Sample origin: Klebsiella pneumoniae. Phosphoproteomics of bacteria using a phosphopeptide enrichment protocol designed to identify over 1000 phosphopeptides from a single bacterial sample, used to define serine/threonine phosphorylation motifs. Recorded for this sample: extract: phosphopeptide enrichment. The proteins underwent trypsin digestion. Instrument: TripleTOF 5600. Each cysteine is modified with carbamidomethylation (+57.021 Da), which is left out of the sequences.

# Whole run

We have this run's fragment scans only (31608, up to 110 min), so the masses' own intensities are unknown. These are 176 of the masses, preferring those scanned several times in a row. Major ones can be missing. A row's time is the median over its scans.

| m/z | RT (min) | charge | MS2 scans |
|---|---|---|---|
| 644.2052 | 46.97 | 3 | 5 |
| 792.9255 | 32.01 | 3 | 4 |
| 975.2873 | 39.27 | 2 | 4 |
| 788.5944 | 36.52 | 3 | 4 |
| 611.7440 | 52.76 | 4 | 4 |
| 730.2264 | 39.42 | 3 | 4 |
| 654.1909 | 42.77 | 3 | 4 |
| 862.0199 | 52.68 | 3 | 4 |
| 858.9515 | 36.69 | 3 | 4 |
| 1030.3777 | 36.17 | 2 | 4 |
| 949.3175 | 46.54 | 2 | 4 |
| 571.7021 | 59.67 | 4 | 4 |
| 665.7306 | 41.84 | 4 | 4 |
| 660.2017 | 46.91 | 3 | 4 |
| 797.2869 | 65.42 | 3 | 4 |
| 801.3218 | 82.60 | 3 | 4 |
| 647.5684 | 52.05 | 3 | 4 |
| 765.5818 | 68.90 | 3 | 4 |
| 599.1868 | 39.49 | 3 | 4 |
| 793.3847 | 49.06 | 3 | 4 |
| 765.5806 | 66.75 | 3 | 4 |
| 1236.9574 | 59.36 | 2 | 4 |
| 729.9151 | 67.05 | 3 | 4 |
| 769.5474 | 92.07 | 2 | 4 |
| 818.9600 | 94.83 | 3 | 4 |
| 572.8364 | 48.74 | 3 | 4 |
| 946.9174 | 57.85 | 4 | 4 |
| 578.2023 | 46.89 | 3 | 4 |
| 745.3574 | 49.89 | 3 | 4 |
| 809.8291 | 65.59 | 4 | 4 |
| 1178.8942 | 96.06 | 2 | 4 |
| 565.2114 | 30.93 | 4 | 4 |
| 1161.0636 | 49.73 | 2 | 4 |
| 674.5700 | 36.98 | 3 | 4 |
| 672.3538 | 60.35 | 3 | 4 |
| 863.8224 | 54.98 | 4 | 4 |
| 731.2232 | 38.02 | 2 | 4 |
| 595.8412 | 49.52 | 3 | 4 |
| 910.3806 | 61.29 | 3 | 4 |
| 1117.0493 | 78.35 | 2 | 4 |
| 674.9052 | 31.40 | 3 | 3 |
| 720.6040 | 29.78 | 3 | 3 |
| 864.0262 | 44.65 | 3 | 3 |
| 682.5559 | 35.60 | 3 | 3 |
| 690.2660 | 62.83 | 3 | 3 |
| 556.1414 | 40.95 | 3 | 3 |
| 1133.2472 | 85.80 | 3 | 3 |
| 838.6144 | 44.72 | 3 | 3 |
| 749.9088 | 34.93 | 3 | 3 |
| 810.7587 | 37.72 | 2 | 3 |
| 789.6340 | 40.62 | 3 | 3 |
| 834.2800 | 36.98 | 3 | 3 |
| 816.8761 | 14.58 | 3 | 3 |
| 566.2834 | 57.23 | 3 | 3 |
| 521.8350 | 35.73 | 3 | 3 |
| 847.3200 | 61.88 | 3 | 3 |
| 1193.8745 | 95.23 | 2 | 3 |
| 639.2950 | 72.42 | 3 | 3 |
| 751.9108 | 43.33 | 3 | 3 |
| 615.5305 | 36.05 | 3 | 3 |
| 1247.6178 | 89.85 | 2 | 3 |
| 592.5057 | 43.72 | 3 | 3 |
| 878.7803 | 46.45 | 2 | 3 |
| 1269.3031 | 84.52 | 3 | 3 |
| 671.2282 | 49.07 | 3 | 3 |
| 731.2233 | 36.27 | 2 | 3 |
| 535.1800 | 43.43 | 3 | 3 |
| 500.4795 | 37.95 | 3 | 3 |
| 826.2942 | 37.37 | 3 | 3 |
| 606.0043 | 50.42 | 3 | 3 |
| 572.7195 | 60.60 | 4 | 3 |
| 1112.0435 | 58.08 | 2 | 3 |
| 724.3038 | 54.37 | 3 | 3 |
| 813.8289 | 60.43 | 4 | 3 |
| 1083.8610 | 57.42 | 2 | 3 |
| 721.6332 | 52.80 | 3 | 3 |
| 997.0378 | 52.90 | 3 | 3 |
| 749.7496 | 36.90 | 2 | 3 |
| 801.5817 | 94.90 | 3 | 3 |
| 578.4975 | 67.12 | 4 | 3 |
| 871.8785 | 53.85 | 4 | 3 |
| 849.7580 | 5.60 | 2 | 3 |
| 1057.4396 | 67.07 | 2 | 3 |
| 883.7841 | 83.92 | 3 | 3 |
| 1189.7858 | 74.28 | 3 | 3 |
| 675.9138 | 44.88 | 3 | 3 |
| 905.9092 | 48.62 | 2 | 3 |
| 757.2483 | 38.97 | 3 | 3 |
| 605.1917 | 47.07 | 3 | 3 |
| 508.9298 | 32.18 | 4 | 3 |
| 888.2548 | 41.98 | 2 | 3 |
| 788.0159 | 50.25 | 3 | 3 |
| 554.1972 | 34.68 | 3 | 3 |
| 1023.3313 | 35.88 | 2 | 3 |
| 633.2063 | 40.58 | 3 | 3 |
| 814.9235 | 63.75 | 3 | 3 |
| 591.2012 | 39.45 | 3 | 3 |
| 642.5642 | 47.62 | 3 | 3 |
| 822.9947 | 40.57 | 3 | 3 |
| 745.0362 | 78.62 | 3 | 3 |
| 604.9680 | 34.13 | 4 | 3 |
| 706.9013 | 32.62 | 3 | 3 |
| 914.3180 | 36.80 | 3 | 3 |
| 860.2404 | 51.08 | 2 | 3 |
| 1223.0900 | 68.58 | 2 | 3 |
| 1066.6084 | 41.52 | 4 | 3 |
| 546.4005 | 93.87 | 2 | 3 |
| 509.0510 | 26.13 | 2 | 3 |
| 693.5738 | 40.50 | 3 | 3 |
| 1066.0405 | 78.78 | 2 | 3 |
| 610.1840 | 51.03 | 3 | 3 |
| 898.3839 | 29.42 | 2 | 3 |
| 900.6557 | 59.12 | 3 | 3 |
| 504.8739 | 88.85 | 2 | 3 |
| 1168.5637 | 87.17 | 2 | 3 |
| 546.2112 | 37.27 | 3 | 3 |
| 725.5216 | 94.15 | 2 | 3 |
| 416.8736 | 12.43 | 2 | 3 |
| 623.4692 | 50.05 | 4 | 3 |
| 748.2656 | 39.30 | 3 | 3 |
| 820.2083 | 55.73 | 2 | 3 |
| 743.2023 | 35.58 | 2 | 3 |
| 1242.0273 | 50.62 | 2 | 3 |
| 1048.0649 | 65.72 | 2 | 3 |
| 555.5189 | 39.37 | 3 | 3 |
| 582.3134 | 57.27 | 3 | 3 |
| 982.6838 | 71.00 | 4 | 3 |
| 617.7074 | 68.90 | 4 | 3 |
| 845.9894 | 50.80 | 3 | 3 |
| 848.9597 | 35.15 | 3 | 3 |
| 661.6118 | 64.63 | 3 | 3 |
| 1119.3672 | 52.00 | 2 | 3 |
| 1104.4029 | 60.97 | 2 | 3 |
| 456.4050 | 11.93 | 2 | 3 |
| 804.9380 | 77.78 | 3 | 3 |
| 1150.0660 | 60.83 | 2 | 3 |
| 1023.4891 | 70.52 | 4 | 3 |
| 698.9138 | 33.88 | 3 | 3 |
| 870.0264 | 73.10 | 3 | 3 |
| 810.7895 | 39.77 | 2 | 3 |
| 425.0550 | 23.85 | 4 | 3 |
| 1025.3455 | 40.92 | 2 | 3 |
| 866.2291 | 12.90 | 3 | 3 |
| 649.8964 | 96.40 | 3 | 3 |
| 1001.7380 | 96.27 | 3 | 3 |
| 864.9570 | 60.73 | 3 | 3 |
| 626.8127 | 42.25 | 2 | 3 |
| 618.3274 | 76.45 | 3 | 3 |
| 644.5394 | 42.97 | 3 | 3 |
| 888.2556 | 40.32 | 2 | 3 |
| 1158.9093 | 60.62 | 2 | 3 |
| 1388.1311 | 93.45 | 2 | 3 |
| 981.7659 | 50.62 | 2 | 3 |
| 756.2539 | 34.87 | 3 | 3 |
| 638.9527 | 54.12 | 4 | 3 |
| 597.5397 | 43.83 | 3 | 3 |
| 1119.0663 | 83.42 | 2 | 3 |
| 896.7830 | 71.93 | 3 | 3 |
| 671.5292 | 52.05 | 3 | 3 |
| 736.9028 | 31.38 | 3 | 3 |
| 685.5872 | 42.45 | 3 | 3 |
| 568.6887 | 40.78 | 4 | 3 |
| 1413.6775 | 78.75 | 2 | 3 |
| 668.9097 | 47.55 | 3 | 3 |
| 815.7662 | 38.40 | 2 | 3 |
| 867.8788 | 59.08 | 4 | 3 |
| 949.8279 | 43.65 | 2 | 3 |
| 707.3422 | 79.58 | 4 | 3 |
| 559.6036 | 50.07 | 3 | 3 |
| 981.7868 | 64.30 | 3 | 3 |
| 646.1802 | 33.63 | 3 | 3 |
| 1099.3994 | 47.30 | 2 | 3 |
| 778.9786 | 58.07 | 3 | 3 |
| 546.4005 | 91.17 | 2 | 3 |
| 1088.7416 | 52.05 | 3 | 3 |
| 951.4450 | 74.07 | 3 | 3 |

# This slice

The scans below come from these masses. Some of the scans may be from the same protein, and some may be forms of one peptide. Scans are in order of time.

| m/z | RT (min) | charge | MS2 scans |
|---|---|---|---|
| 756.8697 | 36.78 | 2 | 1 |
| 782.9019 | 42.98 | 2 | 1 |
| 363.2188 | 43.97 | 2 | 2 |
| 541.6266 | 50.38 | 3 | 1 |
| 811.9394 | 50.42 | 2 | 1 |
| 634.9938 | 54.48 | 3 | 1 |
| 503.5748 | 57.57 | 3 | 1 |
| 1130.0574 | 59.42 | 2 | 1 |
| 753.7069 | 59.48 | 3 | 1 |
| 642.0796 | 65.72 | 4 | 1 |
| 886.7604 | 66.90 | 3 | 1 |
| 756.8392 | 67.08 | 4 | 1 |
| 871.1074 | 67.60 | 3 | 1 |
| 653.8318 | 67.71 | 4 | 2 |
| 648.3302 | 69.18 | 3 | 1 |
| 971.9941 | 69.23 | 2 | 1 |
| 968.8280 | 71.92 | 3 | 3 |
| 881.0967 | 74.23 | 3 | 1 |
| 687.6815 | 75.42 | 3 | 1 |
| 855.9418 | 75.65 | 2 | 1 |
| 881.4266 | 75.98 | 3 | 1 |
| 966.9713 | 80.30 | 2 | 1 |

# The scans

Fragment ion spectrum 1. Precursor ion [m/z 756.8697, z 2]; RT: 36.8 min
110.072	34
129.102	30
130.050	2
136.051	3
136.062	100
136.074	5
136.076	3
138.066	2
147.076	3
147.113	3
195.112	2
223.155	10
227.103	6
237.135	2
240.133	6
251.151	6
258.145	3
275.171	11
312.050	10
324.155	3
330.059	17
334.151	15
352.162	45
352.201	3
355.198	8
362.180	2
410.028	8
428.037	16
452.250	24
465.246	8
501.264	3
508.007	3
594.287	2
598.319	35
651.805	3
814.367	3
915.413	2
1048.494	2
Assignments: Imm-H 110.072, y1-NH3+ 130.050, Imm-Y 136.076, y1+ 147.076, y2-NH3+ 258.145, y2+ 275.171, PPE internal 324.155, b3-H2O+ 334.151, b3+ 352.162, PEK internal 355.198, PPEK internal 452.250, b4+ 465.246, y4+ 501.264, b5+ 594.287, y5+ 598.319, b7+ 814.367, b8+ 915.413, y9+ 1048.494
Best hit: DVHIEGYTPPEKQ
Confidence in the match: 99%

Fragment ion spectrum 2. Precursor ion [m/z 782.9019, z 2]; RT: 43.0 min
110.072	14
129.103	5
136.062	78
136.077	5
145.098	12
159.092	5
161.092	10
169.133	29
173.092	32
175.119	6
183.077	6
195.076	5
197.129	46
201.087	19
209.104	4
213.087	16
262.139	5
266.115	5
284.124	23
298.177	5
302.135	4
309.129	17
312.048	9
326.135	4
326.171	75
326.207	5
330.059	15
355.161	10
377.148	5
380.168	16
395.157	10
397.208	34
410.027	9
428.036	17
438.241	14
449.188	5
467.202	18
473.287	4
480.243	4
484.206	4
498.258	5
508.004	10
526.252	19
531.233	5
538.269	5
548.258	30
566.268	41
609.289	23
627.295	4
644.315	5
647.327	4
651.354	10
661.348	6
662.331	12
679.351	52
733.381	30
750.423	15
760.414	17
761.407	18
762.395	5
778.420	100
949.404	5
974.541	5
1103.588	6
Assignments: Imm-H 110.072, y2+ 161.092, y3+ 262.139, AET-H2O internal 284.124, AET internal 302.135, b3+ 309.129, PVE internal 326.171, b4+ 380.168, PVEA internal 397.208, b9++ 438.241, b5-H2O+ 449.188, b5+ 467.202, PVEAE internal 526.252, b6-H2O+ 548.258, b6+ 566.268, PVEAET internal 627.295, a7+ 651.354, b7-H2O+ 661.348, b7-NH3+ 662.331, b7+ 679.351, a8+ 750.423, b8-H2O+ 760.414, b8+ 778.420, b10+ 974.541, b11+ 1103.588
Best hit: GNHASVIVPVEAETAA
Confidence in the match: 99%

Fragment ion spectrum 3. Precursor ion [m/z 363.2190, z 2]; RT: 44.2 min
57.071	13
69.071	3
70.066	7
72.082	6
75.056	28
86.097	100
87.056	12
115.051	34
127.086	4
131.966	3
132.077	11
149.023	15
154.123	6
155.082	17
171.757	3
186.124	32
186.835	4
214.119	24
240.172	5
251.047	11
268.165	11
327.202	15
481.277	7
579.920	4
Assignments: no assignments
Best hit: no reliable match

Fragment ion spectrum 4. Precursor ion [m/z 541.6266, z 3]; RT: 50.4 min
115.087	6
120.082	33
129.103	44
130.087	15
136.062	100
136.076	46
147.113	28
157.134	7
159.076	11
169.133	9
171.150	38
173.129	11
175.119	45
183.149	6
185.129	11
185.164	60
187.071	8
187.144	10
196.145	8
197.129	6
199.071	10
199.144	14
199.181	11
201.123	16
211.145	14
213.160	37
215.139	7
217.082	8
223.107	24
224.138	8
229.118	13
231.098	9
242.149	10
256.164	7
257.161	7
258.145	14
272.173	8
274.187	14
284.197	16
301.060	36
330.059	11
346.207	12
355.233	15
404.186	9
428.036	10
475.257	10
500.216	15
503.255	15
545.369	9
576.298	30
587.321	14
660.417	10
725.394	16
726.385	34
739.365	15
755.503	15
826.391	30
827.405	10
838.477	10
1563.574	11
Assignments: y1-H2O+ 129.103, y1-NH3+ 130.087, Imm-Y 136.076, y1+ 147.113, a2+ 185.164, b2+ 213.160, LAA internal 256.164, y2-H2O+ 257.161, y2-NH3+ 258.145, b3+ 284.197, y3+ 346.207, b4+ 355.233, y4+ 475.257, y5+ 576.298, y6+ 739.365, y7+ 826.391
Best hit: VLAAIDTLSYTEAQK
Confidence in the match: 99%

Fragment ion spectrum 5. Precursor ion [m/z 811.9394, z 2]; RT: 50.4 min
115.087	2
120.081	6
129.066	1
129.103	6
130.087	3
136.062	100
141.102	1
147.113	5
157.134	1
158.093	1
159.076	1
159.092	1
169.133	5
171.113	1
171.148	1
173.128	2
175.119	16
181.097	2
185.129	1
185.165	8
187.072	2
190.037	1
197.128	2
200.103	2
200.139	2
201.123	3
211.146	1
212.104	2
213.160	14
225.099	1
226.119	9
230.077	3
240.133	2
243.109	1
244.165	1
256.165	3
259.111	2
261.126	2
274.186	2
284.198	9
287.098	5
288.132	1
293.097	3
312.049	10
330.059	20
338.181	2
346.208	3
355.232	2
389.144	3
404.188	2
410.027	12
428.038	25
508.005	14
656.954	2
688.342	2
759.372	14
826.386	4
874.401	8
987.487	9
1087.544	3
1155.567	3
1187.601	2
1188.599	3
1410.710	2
Same neutral mass as scan 4, in a different charge state and at about the same time. The peaks in common include that scan's b2+, b3+, b4+, y1+, y3+ and y7+.
Assignments: y1-H2O+ 129.103, y1-NH3+ 130.087, y1+ 147.113, a2+ 185.165, b2+ 213.160, b3+ 284.198, y3+ 346.208, b4+ 355.232, y7+ 826.386, y10+ 1155.567, y13+ 1410.710
Best hit: VLAAIDTLSYTEAQK
Confidence in the match: 90%

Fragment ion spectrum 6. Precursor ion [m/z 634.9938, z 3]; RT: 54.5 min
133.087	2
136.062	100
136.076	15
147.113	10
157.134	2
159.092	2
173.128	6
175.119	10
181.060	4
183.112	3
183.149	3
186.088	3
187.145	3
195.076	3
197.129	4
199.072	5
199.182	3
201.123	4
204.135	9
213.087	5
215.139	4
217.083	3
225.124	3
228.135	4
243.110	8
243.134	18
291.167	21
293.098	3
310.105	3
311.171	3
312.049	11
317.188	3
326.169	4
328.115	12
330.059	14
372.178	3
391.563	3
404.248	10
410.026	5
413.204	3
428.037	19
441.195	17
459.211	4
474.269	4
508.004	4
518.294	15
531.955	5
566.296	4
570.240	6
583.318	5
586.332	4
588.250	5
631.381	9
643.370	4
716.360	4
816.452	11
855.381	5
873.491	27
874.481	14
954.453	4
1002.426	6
Assignments: y1+ 147.113, b2-H2O+ 199.072, y2+ 204.135, b2+ 217.083, GGQ internal 243.110, y3+ 291.167, b3-H2O+ 328.115, ELE internal 372.178, y4+ 404.248, b4-H2O+ 441.195, b4+ 459.211, y5+ 518.294, b5-H2O+ 570.240, b5+ 588.250, y6+ 631.381, y8+ 816.452, y9+ 873.491
Best hit: ESELEIETVGGQLNISGK
Confidence in the match: 99%

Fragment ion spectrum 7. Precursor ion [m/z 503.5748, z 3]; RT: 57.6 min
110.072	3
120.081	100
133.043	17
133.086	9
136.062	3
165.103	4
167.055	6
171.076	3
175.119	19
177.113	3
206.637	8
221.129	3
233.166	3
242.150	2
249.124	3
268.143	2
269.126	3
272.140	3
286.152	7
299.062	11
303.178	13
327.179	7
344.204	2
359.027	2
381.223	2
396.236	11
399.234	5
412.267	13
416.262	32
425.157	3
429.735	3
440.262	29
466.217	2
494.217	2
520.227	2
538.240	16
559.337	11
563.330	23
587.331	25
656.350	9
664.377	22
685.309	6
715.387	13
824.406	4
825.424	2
Assignments: Imm-F 120.081, Imm-C(cam) 133.043, y1+ 175.119, TF-CO internal 221.129, LQ internal 242.150, TF internal 249.124, y2-NH3+ 286.152, y2+ 303.178, b3-H3PO4+ 327.179, y3-NH3+ 399.234, y3+ 416.262, b3+ 425.157, b4-H3PO4+ 440.262, b4-H2O+ 520.227, b4+ 538.240, y4+ 563.330, b5-H3PO4+ 587.331, y5+ 664.377, b5+ 685.309, y6+ 824.406
Best hit: S[+79.9663]RTIFCTFLQR
Confidence in the match: 80%
Other candidates: SRT[+79.9663]IFCTFLQR, 20%
Same sequence; the site is what is uncertain.

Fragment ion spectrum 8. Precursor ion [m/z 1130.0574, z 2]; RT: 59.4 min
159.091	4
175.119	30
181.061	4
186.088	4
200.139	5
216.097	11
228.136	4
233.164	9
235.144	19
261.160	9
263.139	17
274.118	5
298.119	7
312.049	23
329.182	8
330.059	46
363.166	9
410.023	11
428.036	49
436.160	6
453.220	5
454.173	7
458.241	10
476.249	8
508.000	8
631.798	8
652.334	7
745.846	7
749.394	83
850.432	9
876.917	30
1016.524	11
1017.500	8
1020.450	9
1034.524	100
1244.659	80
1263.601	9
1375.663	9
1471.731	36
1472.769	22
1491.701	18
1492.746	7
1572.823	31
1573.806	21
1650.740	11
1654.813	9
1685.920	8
Assignments: y1+ 175.119, SQ internal 216.097, a2+ 233.164, b2+ 261.160, SQL internal 329.182, FSQ internal 363.166, b4-H2O+ 458.241, b4+ 476.249, y5+ 652.334, y6+ 749.394, y7+ 850.432, y9-H2O+ 1016.524, y9-NH3+ 1017.500, y9+ 1034.524, y11+ 1244.659
Best hit: LFSQLTGST[+79.9663]PLPSTPSYNIR
Confidence in the match: 60%
Other candidates: LFSQLTGS[+79.9663]TPLPSTPSYNIR, 35%
Same sequence; the site is what is uncertain.

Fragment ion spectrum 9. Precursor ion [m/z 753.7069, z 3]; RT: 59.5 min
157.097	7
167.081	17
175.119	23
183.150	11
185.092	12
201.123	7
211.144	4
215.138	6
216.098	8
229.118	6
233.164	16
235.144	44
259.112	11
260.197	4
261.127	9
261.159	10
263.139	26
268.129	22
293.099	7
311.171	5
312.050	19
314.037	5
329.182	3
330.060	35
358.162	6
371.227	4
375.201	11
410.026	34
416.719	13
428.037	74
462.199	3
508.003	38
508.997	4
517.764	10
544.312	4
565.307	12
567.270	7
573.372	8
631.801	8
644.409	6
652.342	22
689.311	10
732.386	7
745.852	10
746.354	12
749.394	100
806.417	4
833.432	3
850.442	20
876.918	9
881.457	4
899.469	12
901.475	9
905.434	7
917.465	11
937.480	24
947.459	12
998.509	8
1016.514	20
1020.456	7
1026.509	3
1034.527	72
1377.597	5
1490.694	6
Assignments: y1+ 175.119, a2+ 233.164, b2+ 261.159, SQL-H2O internal 311.171, SQL internal 329.182, y6++ 375.201, y7-H2O++ 416.719, PSYN internal 462.199, y9++ 517.764, y4+ 565.307, y5+ 652.342, y6+ 749.394, y7+ 850.442, b9-H3PO4+ 917.465, y8+ 937.480, y17-H2O++ 947.459, y9-H2O+ 1016.514, y9+ 1034.527
Best hit: LFSQLTGST[+79.9663]PLPSTPSYNIR
Confidence in the match: 35%
Other candidates: LFSQLTGS[+79.9663]TPLPSTPSYNIR, 25%; LFS[+79.9663]QLTGSTPLPSTPSYNIR, 20%; LFSQLT[+79.9663]GSTPLPSTPSYNIR, 10%
Same sequence; the site is what is uncertain.

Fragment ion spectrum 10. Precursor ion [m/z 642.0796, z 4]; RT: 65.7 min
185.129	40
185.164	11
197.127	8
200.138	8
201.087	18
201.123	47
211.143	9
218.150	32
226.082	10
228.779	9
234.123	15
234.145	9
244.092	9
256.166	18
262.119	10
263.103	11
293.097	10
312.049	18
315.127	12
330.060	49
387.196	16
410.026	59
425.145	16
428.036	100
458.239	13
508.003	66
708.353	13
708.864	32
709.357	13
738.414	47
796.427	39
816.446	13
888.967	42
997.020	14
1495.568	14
Assignments: b2+ 185.129, y2-H2O+ 200.138, y2-NH3+ 201.123, y2+ 218.150, AIA internal 256.166, AEN internal 315.127, y13++ 738.414, y8+ 816.446, y15++ 888.967
Best hit: IAENFDVWDFRLDKDELGAIAK
Confidence in the match: 60%
Other candidates: none of these, 40%

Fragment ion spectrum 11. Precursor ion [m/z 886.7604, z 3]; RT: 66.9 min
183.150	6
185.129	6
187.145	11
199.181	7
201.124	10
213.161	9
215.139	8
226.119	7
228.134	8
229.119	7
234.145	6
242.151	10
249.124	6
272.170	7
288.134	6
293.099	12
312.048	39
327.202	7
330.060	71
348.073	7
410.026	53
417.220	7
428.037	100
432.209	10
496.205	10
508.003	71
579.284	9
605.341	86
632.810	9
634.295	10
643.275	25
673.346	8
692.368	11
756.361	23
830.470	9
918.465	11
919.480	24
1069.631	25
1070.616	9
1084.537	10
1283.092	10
Assignments: y2+ 234.145, y4-CH4SO+ 432.209, y4+ 496.205, y5+ 643.275, y6+ 756.361, y9+ 1084.537
Best hit: DSN[+0.9840]GVNSNVTSGSLQLTQVLFDM[+15.9949]SK
Confidence in the match: 30%
Other candidates: DSNGVNSNVTSGSLQLTQVLFDM[+15.9949]SK isolated at M+1, 10%; DSNGVN[+0.9840]SNVTSGSLQLTQVLFDM[+15.9949]SK, 5%; DSNGVNSN[+0.9840]VTSGSLQLTQVLFDM[+15.9949]SK, 5%; none of these, 50%
Either deamidation, or the instrument picked a heavier isotope.

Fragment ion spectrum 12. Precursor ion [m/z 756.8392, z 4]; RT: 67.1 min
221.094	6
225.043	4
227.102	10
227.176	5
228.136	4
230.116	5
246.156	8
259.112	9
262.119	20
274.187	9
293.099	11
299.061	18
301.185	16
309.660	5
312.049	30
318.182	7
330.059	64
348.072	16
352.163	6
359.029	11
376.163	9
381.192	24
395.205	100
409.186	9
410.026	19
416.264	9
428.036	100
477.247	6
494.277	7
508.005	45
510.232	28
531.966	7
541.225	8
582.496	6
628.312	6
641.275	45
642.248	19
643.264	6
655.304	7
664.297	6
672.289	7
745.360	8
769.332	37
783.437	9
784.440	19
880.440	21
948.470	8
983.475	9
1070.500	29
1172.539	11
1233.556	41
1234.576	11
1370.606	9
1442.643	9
Assignments: b3+ 262.119, GFI internal 318.182, y6-H2O++ 376.163, a4+ 381.192, y3+ 395.205, b4+ 409.186, y4+ 510.232, y5+ 641.275, b6-H2O+ 664.297, y6+ 769.332, y8+ 983.475, y9+ 1070.500, y10+ 1233.556, y11+ 1370.606
Best hit: GFGFICPEGGGEDIFAHYSTIQMDGYR
Confidence in the match: 90%

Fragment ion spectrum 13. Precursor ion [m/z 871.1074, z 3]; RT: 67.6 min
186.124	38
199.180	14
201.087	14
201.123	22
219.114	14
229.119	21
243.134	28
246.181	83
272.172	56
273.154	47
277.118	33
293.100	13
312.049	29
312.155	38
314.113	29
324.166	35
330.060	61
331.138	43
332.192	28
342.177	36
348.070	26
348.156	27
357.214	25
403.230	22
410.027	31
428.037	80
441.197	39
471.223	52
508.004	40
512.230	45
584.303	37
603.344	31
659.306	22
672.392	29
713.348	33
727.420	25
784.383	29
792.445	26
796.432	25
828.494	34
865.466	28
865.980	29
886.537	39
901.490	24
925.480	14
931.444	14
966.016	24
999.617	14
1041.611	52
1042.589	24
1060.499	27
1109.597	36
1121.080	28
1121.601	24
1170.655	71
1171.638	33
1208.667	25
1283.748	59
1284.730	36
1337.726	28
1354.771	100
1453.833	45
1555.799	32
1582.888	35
Assignments: GK internal 186.124, EA internal 201.087, TV internal 201.123, AF internal 219.114, EV internal 229.119, EL internal 243.134, y2+ 246.181, b3+ 273.154, FE internal 277.118, b4-H3PO4+ 342.177, EAF internal 348.156, y3-H2O+ 357.214, b5-H3PO4+ 471.223, b6-H3PO4+ 584.303, y6+ 672.392, b7-H3PO4+ 713.348, y13++ 727.420, b8-H3PO4+ 784.383, y7+ 828.494, y15++ 865.466, b9-H3PO4+ 931.444, y9+ 1041.611, b10-H3PO4+ 1060.499, y20-H3PO4++ 1121.080, y10+ 1170.655, y11+ 1283.748, y12-NH3+ 1337.726, y12+ 1354.771, y13+ 1453.833, y14+ 1582.888
Best hit: SGKS[+79.9663]ELEAFEVALENVRPTVEVK
Confidence in the match: 95%
Other candidates: S[+79.9663]GKSELEAFEVALENVRPTVEVK, 5%
Same sequence; the site is what is uncertain.

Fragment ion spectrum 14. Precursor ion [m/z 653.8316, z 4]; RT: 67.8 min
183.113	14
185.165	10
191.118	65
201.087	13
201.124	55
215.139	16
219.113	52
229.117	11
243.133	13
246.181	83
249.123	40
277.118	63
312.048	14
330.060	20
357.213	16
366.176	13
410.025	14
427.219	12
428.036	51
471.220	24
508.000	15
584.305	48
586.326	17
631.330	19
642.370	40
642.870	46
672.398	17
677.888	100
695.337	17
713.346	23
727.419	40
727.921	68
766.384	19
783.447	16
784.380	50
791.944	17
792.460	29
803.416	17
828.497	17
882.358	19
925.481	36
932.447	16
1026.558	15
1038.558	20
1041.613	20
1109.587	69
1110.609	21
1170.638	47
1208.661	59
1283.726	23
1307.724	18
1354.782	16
Assignments: y2+ 246.181, y3-H2O+ 357.213, PTVE internal 427.219, b5-H3PO4+ 471.220, b6-H3PO4+ 584.305, y11++ 642.370, y11++ M+1 642.870, y6+ 672.398, y12++ 677.888, b19+++ 713.346, y13++ 727.419, y13++ M+1 727.921, b8-H3PO4+ 784.380, y14++ 791.944, y7+ 828.497, b8+ 882.358, y9+ 1041.613, y10+ 1170.638, y11+ 1283.726, y12+ 1354.782
Best hit: SGKS[+79.9663]ELEAFEVALENVRPTVEVK isolated at M+1
Confidence in the match: 70%
Other candidates: S[+79.9663]GKSELEAFEVALENVRPTVEVK isolated at M+1, 25%
Same sequence; the site is what is uncertain.

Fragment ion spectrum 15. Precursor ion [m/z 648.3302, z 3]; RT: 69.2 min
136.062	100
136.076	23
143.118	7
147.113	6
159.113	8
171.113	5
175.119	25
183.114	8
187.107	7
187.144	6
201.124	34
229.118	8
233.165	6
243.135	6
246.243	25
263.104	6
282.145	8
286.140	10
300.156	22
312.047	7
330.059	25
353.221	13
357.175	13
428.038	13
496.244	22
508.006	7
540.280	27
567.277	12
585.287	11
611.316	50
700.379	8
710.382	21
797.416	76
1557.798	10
Assignments: Imm-Y 136.076, VA-CO internal 143.118, SV-CO internal 159.113, VA internal 171.113, y1+ 175.119, SV internal 187.107, a2+ 201.124, b2+ 229.118, FD internal 263.104, b3-H2O+ 282.145, AVD internal 286.140, b3+ 300.156, AVDA internal 357.175, b5-H2O+ 496.244, y4+ 540.280, b6-H2O+ 567.277, b6+ 585.287, y5+ 611.316, y6+ 710.382, y7+ 797.416
Best hit: EVAVDAIFDSVSVATTYR
Confidence in the match: 90%

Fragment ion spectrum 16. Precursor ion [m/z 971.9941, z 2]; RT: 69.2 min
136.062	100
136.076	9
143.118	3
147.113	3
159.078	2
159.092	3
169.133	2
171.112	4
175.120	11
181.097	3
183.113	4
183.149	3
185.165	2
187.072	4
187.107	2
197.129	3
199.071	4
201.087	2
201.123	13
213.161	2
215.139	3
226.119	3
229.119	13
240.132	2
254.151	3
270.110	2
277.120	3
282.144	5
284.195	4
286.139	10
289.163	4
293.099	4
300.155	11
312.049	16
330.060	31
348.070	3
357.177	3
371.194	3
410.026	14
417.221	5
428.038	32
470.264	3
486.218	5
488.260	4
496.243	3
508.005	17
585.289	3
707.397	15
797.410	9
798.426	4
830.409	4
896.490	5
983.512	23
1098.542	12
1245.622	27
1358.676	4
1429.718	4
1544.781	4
The same neutral mass as scan 15, at another charge and at about the same time. Recurring here: that scan's b2+, b3+, b6+, y1+ and y7+.
Assignments: Imm-Y 136.076, y1+ 175.120, a2+ 201.123, b2+ 229.119, b3-H2O+ 282.144, AVD internal 286.139, b3+ 300.155, AVDA internal 357.177, b5-H2O+ 496.243, b6+ 585.289, y7+ 797.410, y8+ 896.490, y9+ 983.512, y10+ 1098.542, y11+ 1245.622, y12+ 1358.676, y13+ 1429.718, y14+ 1544.781
Best hit: EVAVDAIFDSVSVATTYR
Confidence in the match: 99%

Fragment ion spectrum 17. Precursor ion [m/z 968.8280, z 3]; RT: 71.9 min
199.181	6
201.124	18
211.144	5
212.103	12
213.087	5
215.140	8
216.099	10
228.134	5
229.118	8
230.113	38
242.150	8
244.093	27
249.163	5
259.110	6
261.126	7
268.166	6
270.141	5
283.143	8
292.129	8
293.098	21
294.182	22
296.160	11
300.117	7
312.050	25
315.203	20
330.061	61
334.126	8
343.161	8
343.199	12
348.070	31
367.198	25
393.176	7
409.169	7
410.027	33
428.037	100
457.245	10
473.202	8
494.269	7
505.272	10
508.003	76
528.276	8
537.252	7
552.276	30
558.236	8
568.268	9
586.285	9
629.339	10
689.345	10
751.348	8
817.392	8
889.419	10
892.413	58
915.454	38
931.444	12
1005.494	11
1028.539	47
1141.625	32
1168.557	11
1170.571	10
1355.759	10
Assignments: b3-H2O+ 212.103, b3+ 230.113, AGI internal 242.150, y2+ 294.182, a4+ 315.203, QDV internal 343.161, b4+ 343.199, TYQ internal 393.176, y3+ 457.245, QTDQ internal 473.202, y4+ 528.276, b6-H2O+ 568.268, b6+ 586.285, y5+ 629.339, y8+ 915.454, b9-H2O+ 931.444, y9+ 1028.539, y10+ 1141.625, y12+ 1355.759
Best hit: TAGIQDVTYQTDQQTLILNTATAYFK
Confidence in the match: 90%

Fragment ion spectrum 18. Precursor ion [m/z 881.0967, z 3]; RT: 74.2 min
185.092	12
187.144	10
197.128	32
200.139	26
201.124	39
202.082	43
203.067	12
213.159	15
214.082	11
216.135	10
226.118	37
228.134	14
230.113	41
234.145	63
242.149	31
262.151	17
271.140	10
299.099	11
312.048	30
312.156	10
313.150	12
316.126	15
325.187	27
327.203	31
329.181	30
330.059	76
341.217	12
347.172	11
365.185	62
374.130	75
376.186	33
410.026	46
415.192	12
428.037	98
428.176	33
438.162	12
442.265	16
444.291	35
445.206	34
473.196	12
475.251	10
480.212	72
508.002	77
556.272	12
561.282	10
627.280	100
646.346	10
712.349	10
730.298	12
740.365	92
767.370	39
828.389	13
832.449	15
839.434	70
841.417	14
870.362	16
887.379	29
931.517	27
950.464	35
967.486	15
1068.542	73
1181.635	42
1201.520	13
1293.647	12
Assignments: QV-CO internal 200.139, VT internal 201.124, SN internal 202.082, b2+ 203.067, VL internal 213.159, y2-H2O+ 216.135, QV internal 228.134, TQ internal 230.113, y2+ 234.145, LQ internal 242.149, NGV internal 271.140, b3-H2O+ 299.099, NSN internal 316.126, SLQ internal 329.181, QVL internal 341.217, y3-H2O+ 347.172, y3+ 365.185, b4+ 374.130, LFD internal 376.186, VNSN internal 415.192, SLQL internal 442.265, a5+ 445.206, b5+ 473.196, y4+ 480.212, y5+ 627.280, y11-H2O++ 646.346, y6+ 740.365, y7+ 839.434, b9-NH3+ 870.362, b9+ 887.379, y8-NH3+ 950.464, y8+ 967.486, y9+ 1068.542, y10+ 1181.635
Best hit: DSNGVNSNVTSGSLQLTQVLFDMSK
Confidence in the match: 99%

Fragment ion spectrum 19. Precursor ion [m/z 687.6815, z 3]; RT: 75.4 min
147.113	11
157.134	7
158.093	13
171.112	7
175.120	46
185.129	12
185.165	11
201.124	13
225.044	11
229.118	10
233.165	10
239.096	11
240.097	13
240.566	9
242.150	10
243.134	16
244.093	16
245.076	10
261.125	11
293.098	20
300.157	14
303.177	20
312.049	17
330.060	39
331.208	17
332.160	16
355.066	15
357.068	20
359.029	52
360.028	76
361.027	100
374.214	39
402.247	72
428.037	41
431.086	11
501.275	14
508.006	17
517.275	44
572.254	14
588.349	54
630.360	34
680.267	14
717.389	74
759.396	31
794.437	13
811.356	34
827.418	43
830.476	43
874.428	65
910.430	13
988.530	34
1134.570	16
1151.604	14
Assignments: y1-NH3+ 158.093, y1+ 175.120, y2+ 303.177, y3+ 374.214, b10-NH3++ 572.254, y5+ 588.349, b6-H2O+ 680.267, y6+ 717.389, b7+ 811.356, y7+ 830.476, b8+ 910.430, y9+ 988.530, y10-NH3+ 1134.570, y10+ 1151.604
Best hit: KS[+79.9663]TAETIVYSALETLAQR
Confidence in the match: 65%
Other candidates: KST[+79.9663]AETIVYSALETLAQR, 25%; KSTAET[+79.9663]IVYSALETLAQR, 10%
Same sequence; the site is what is uncertain.

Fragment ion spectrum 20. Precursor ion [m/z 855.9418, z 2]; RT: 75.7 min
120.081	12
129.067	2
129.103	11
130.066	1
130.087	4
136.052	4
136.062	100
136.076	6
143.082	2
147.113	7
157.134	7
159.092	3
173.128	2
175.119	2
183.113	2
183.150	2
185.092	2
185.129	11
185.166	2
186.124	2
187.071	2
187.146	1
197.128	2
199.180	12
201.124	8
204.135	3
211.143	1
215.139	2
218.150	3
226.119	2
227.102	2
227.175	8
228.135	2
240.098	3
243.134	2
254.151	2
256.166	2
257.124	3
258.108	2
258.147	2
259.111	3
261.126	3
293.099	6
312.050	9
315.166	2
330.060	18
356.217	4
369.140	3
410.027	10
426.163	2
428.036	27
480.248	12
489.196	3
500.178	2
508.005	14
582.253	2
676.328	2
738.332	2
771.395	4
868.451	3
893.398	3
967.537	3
Assignments: Imm-F 120.081, y1-H2O+ 129.103, y1-NH3+ 130.087, y1+ 147.113, y2-H2O+ 186.124, a2+ 199.180, y2+ 204.135, b2+ 227.175, y3-H2O+ 315.166, b3+ 356.217, y4+ 480.248, y7+ 868.451, y8+ 967.537
Best hit: LLEQEMVQFLFEGK
Confidence in the match: 99%

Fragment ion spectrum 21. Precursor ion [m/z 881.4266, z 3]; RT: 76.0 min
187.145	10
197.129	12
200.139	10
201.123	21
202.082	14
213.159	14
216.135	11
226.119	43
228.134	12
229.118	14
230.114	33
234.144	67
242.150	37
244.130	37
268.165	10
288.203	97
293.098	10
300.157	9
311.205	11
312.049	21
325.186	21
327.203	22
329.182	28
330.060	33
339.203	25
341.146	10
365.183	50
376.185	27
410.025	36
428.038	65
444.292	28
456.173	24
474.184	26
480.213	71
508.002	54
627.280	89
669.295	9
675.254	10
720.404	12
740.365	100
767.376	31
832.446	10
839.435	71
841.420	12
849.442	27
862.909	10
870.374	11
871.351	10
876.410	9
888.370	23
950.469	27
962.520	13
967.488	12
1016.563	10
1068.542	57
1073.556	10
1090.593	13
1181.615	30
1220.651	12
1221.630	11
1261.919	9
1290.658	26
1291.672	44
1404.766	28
Compared with scan 18, this peptide measures about 0.99 Da heavier. Shared peaks include that scan's y3+, y4+, y5+, y6+, y7+, y8+, y9+ and y10+. Shifted by that mass: that scan's b5+ to 474.184, b9+ to 888.370.
Assignments: QV-CO internal 200.139, VT internal 201.123, NS internal 202.082, VL internal 213.159, y2-H2O+ 216.135, QV internal 228.134, TQ internal 230.114, y2+ 234.144, LQ internal 242.150, SLQ internal 329.182, y3+ 365.183, LFD internal 376.185, b5-H2O+ 456.173, b5+ 474.184, y4+ 480.213, y5+ 627.280, b7+ 675.254, y6+ 740.365, y7+ 839.435, b9-NH3+ 871.351, b9+ 888.370, y8-NH3+ 950.469, y8+ 967.488, y9+ 1068.542, y10+ 1181.615, y11-H2O+ 1291.672, y12-H2O+ 1404.766
Best hit: DSN[+0.9840]GVNSNVTSGSLQLTQVLFDMSK
Confidence in the match: 90%

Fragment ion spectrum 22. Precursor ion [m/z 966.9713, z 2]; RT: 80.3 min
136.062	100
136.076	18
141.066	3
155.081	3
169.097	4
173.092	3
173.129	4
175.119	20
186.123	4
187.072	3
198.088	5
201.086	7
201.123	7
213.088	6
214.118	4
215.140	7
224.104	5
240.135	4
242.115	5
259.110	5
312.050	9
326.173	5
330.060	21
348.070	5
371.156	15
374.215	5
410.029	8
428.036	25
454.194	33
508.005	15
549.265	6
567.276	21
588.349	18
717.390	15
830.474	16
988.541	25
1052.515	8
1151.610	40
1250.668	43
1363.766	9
Assignments: Imm-Y 136.076, TA-H2O internal 155.081, TA internal 173.092, y1+ 175.119, AE internal 201.086, TI internal 215.140, b3-H3PO4+ 242.115, b4-H3PO4+ 371.156, y3+ 374.215, y5+ 588.349, y6+ 717.390, y7+ 830.474, y9+ 988.541, y10+ 1151.610, y11+ 1250.668, y12+ 1363.766
Best hit: S[+79.9663]TAETIVYSALETLAQR
Confidence in the match: 70%
Other candidates: ST[+79.9663]AETIVYSALETLAQR, 20%; STAET[+79.9663]IVYSALETLAQR, 5%
Same sequence; the site is what is uncertain.

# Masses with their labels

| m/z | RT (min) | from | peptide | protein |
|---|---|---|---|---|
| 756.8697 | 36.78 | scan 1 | DVHIEGYTPPEKQ | KPN78578_33300 |
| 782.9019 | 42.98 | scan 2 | GNHASVIVPVEAETAA | cspD |
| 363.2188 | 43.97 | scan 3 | unlabelled | - |
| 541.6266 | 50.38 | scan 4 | VLAAIDTLSYTEAQK | tolC |
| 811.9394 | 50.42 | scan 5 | VLAAIDTLSYTEAQK | tolC |
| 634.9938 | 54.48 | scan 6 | ESELEIETVGGQLNISGK | Hsp20 family protein (A0A9Q7DCB0) |
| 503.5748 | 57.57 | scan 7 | S[+79.9663]RTIFCTFLQR (site uncertain) | KPN78578_33300 |
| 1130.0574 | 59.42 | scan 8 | LFSQLTGST[+79.9663]PLPSTPSYNIR (site uncertain) | Hsp20 family protein (A0A9Q7DCB0) |
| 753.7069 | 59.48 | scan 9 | LFSQLTGST[+79.9663]PLPSTPSYNIR (site uncertain) | Hsp20 family protein (A0A9Q7DCB0) |
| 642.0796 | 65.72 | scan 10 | IAENFDVWDFRLDKDELGAIAK (uncertain) | dkgA, if the peptide is right |
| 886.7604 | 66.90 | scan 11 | DSN[+0.9840]GVNSNVTSGSLQLTQVLFDM[+15.9949]SK (only a guess) | tolC, if the peptide is right |
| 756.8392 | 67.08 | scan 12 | GFGFICPEGGGEDIFAHYSTIQMDGYR | cspD |
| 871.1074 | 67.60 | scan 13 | SGKS[+79.9663]ELEAFEVALENVRPTVEVK (site uncertain) | a variant or close relative of rpsG |
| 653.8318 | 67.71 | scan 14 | SGKS[+79.9663]ELEAFEVALENVRPTVEVK isolated at M+1 (site uncertain) | a variant or close relative of rpsG |
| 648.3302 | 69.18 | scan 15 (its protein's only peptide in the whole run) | EVAVDAIFDSVSVATTYR | sufB (rests on one peptide) |
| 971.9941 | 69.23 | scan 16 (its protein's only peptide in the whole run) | EVAVDAIFDSVSVATTYR | sufB (rests on one peptide) |
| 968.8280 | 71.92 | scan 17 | TAGIQDVTYQTDQQTLILNTATAYFK | tolC |
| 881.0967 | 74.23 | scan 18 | DSNGVNSNVTSGSLQLTQVLFDMSK | tolC |
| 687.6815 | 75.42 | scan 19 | KS[+79.9663]TAETIVYSALETLAQR (site uncertain) | rpsG |
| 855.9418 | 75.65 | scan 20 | LLEQEMVQFLFEGK | KPN78578_33300 |
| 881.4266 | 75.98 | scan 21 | DSN[+0.9840]GVNSNVTSGSLQLTQVLFDMSK | tolC |
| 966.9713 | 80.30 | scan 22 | S[+79.9663]TAETIVYSALETLAQR (site uncertain) | rpsG |

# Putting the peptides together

- Scans 1, 7 and 20: 3 peptides of Probable Fe(2+)-trafficking protein (KPN78578_33300, A6TDX0). These scans cover residues 2-12 and 65-91 of its 91 residues.
- Scans 2 and 12: 2 peptides of Cold shock-like protein CspD (cspD, A6T6X8). These scans cover residues 14-40 and 58-73 of its 73 residues.
- Scans 4, 5, 17, 18 and 21: 3 peptides of Outer membrane protein TolC (tolC, A0A2X1Q2R1). These scans cover residues 78-102 and 112-152 of its 489 residues. Scan 11 may belong here too.
- Scans 6, 8 and 9: 2 peptides of Hsp20 family protein (FME62_10195, A0A9Q7DCB0). These scans cover residues 28-47 and 65-82 of its 156 residues.
- Scans 13, 14, 19 and 22: 3 peptides of Small ribosomal subunit protein uS7 (rpsG, A6TEX9) or of its close relatives.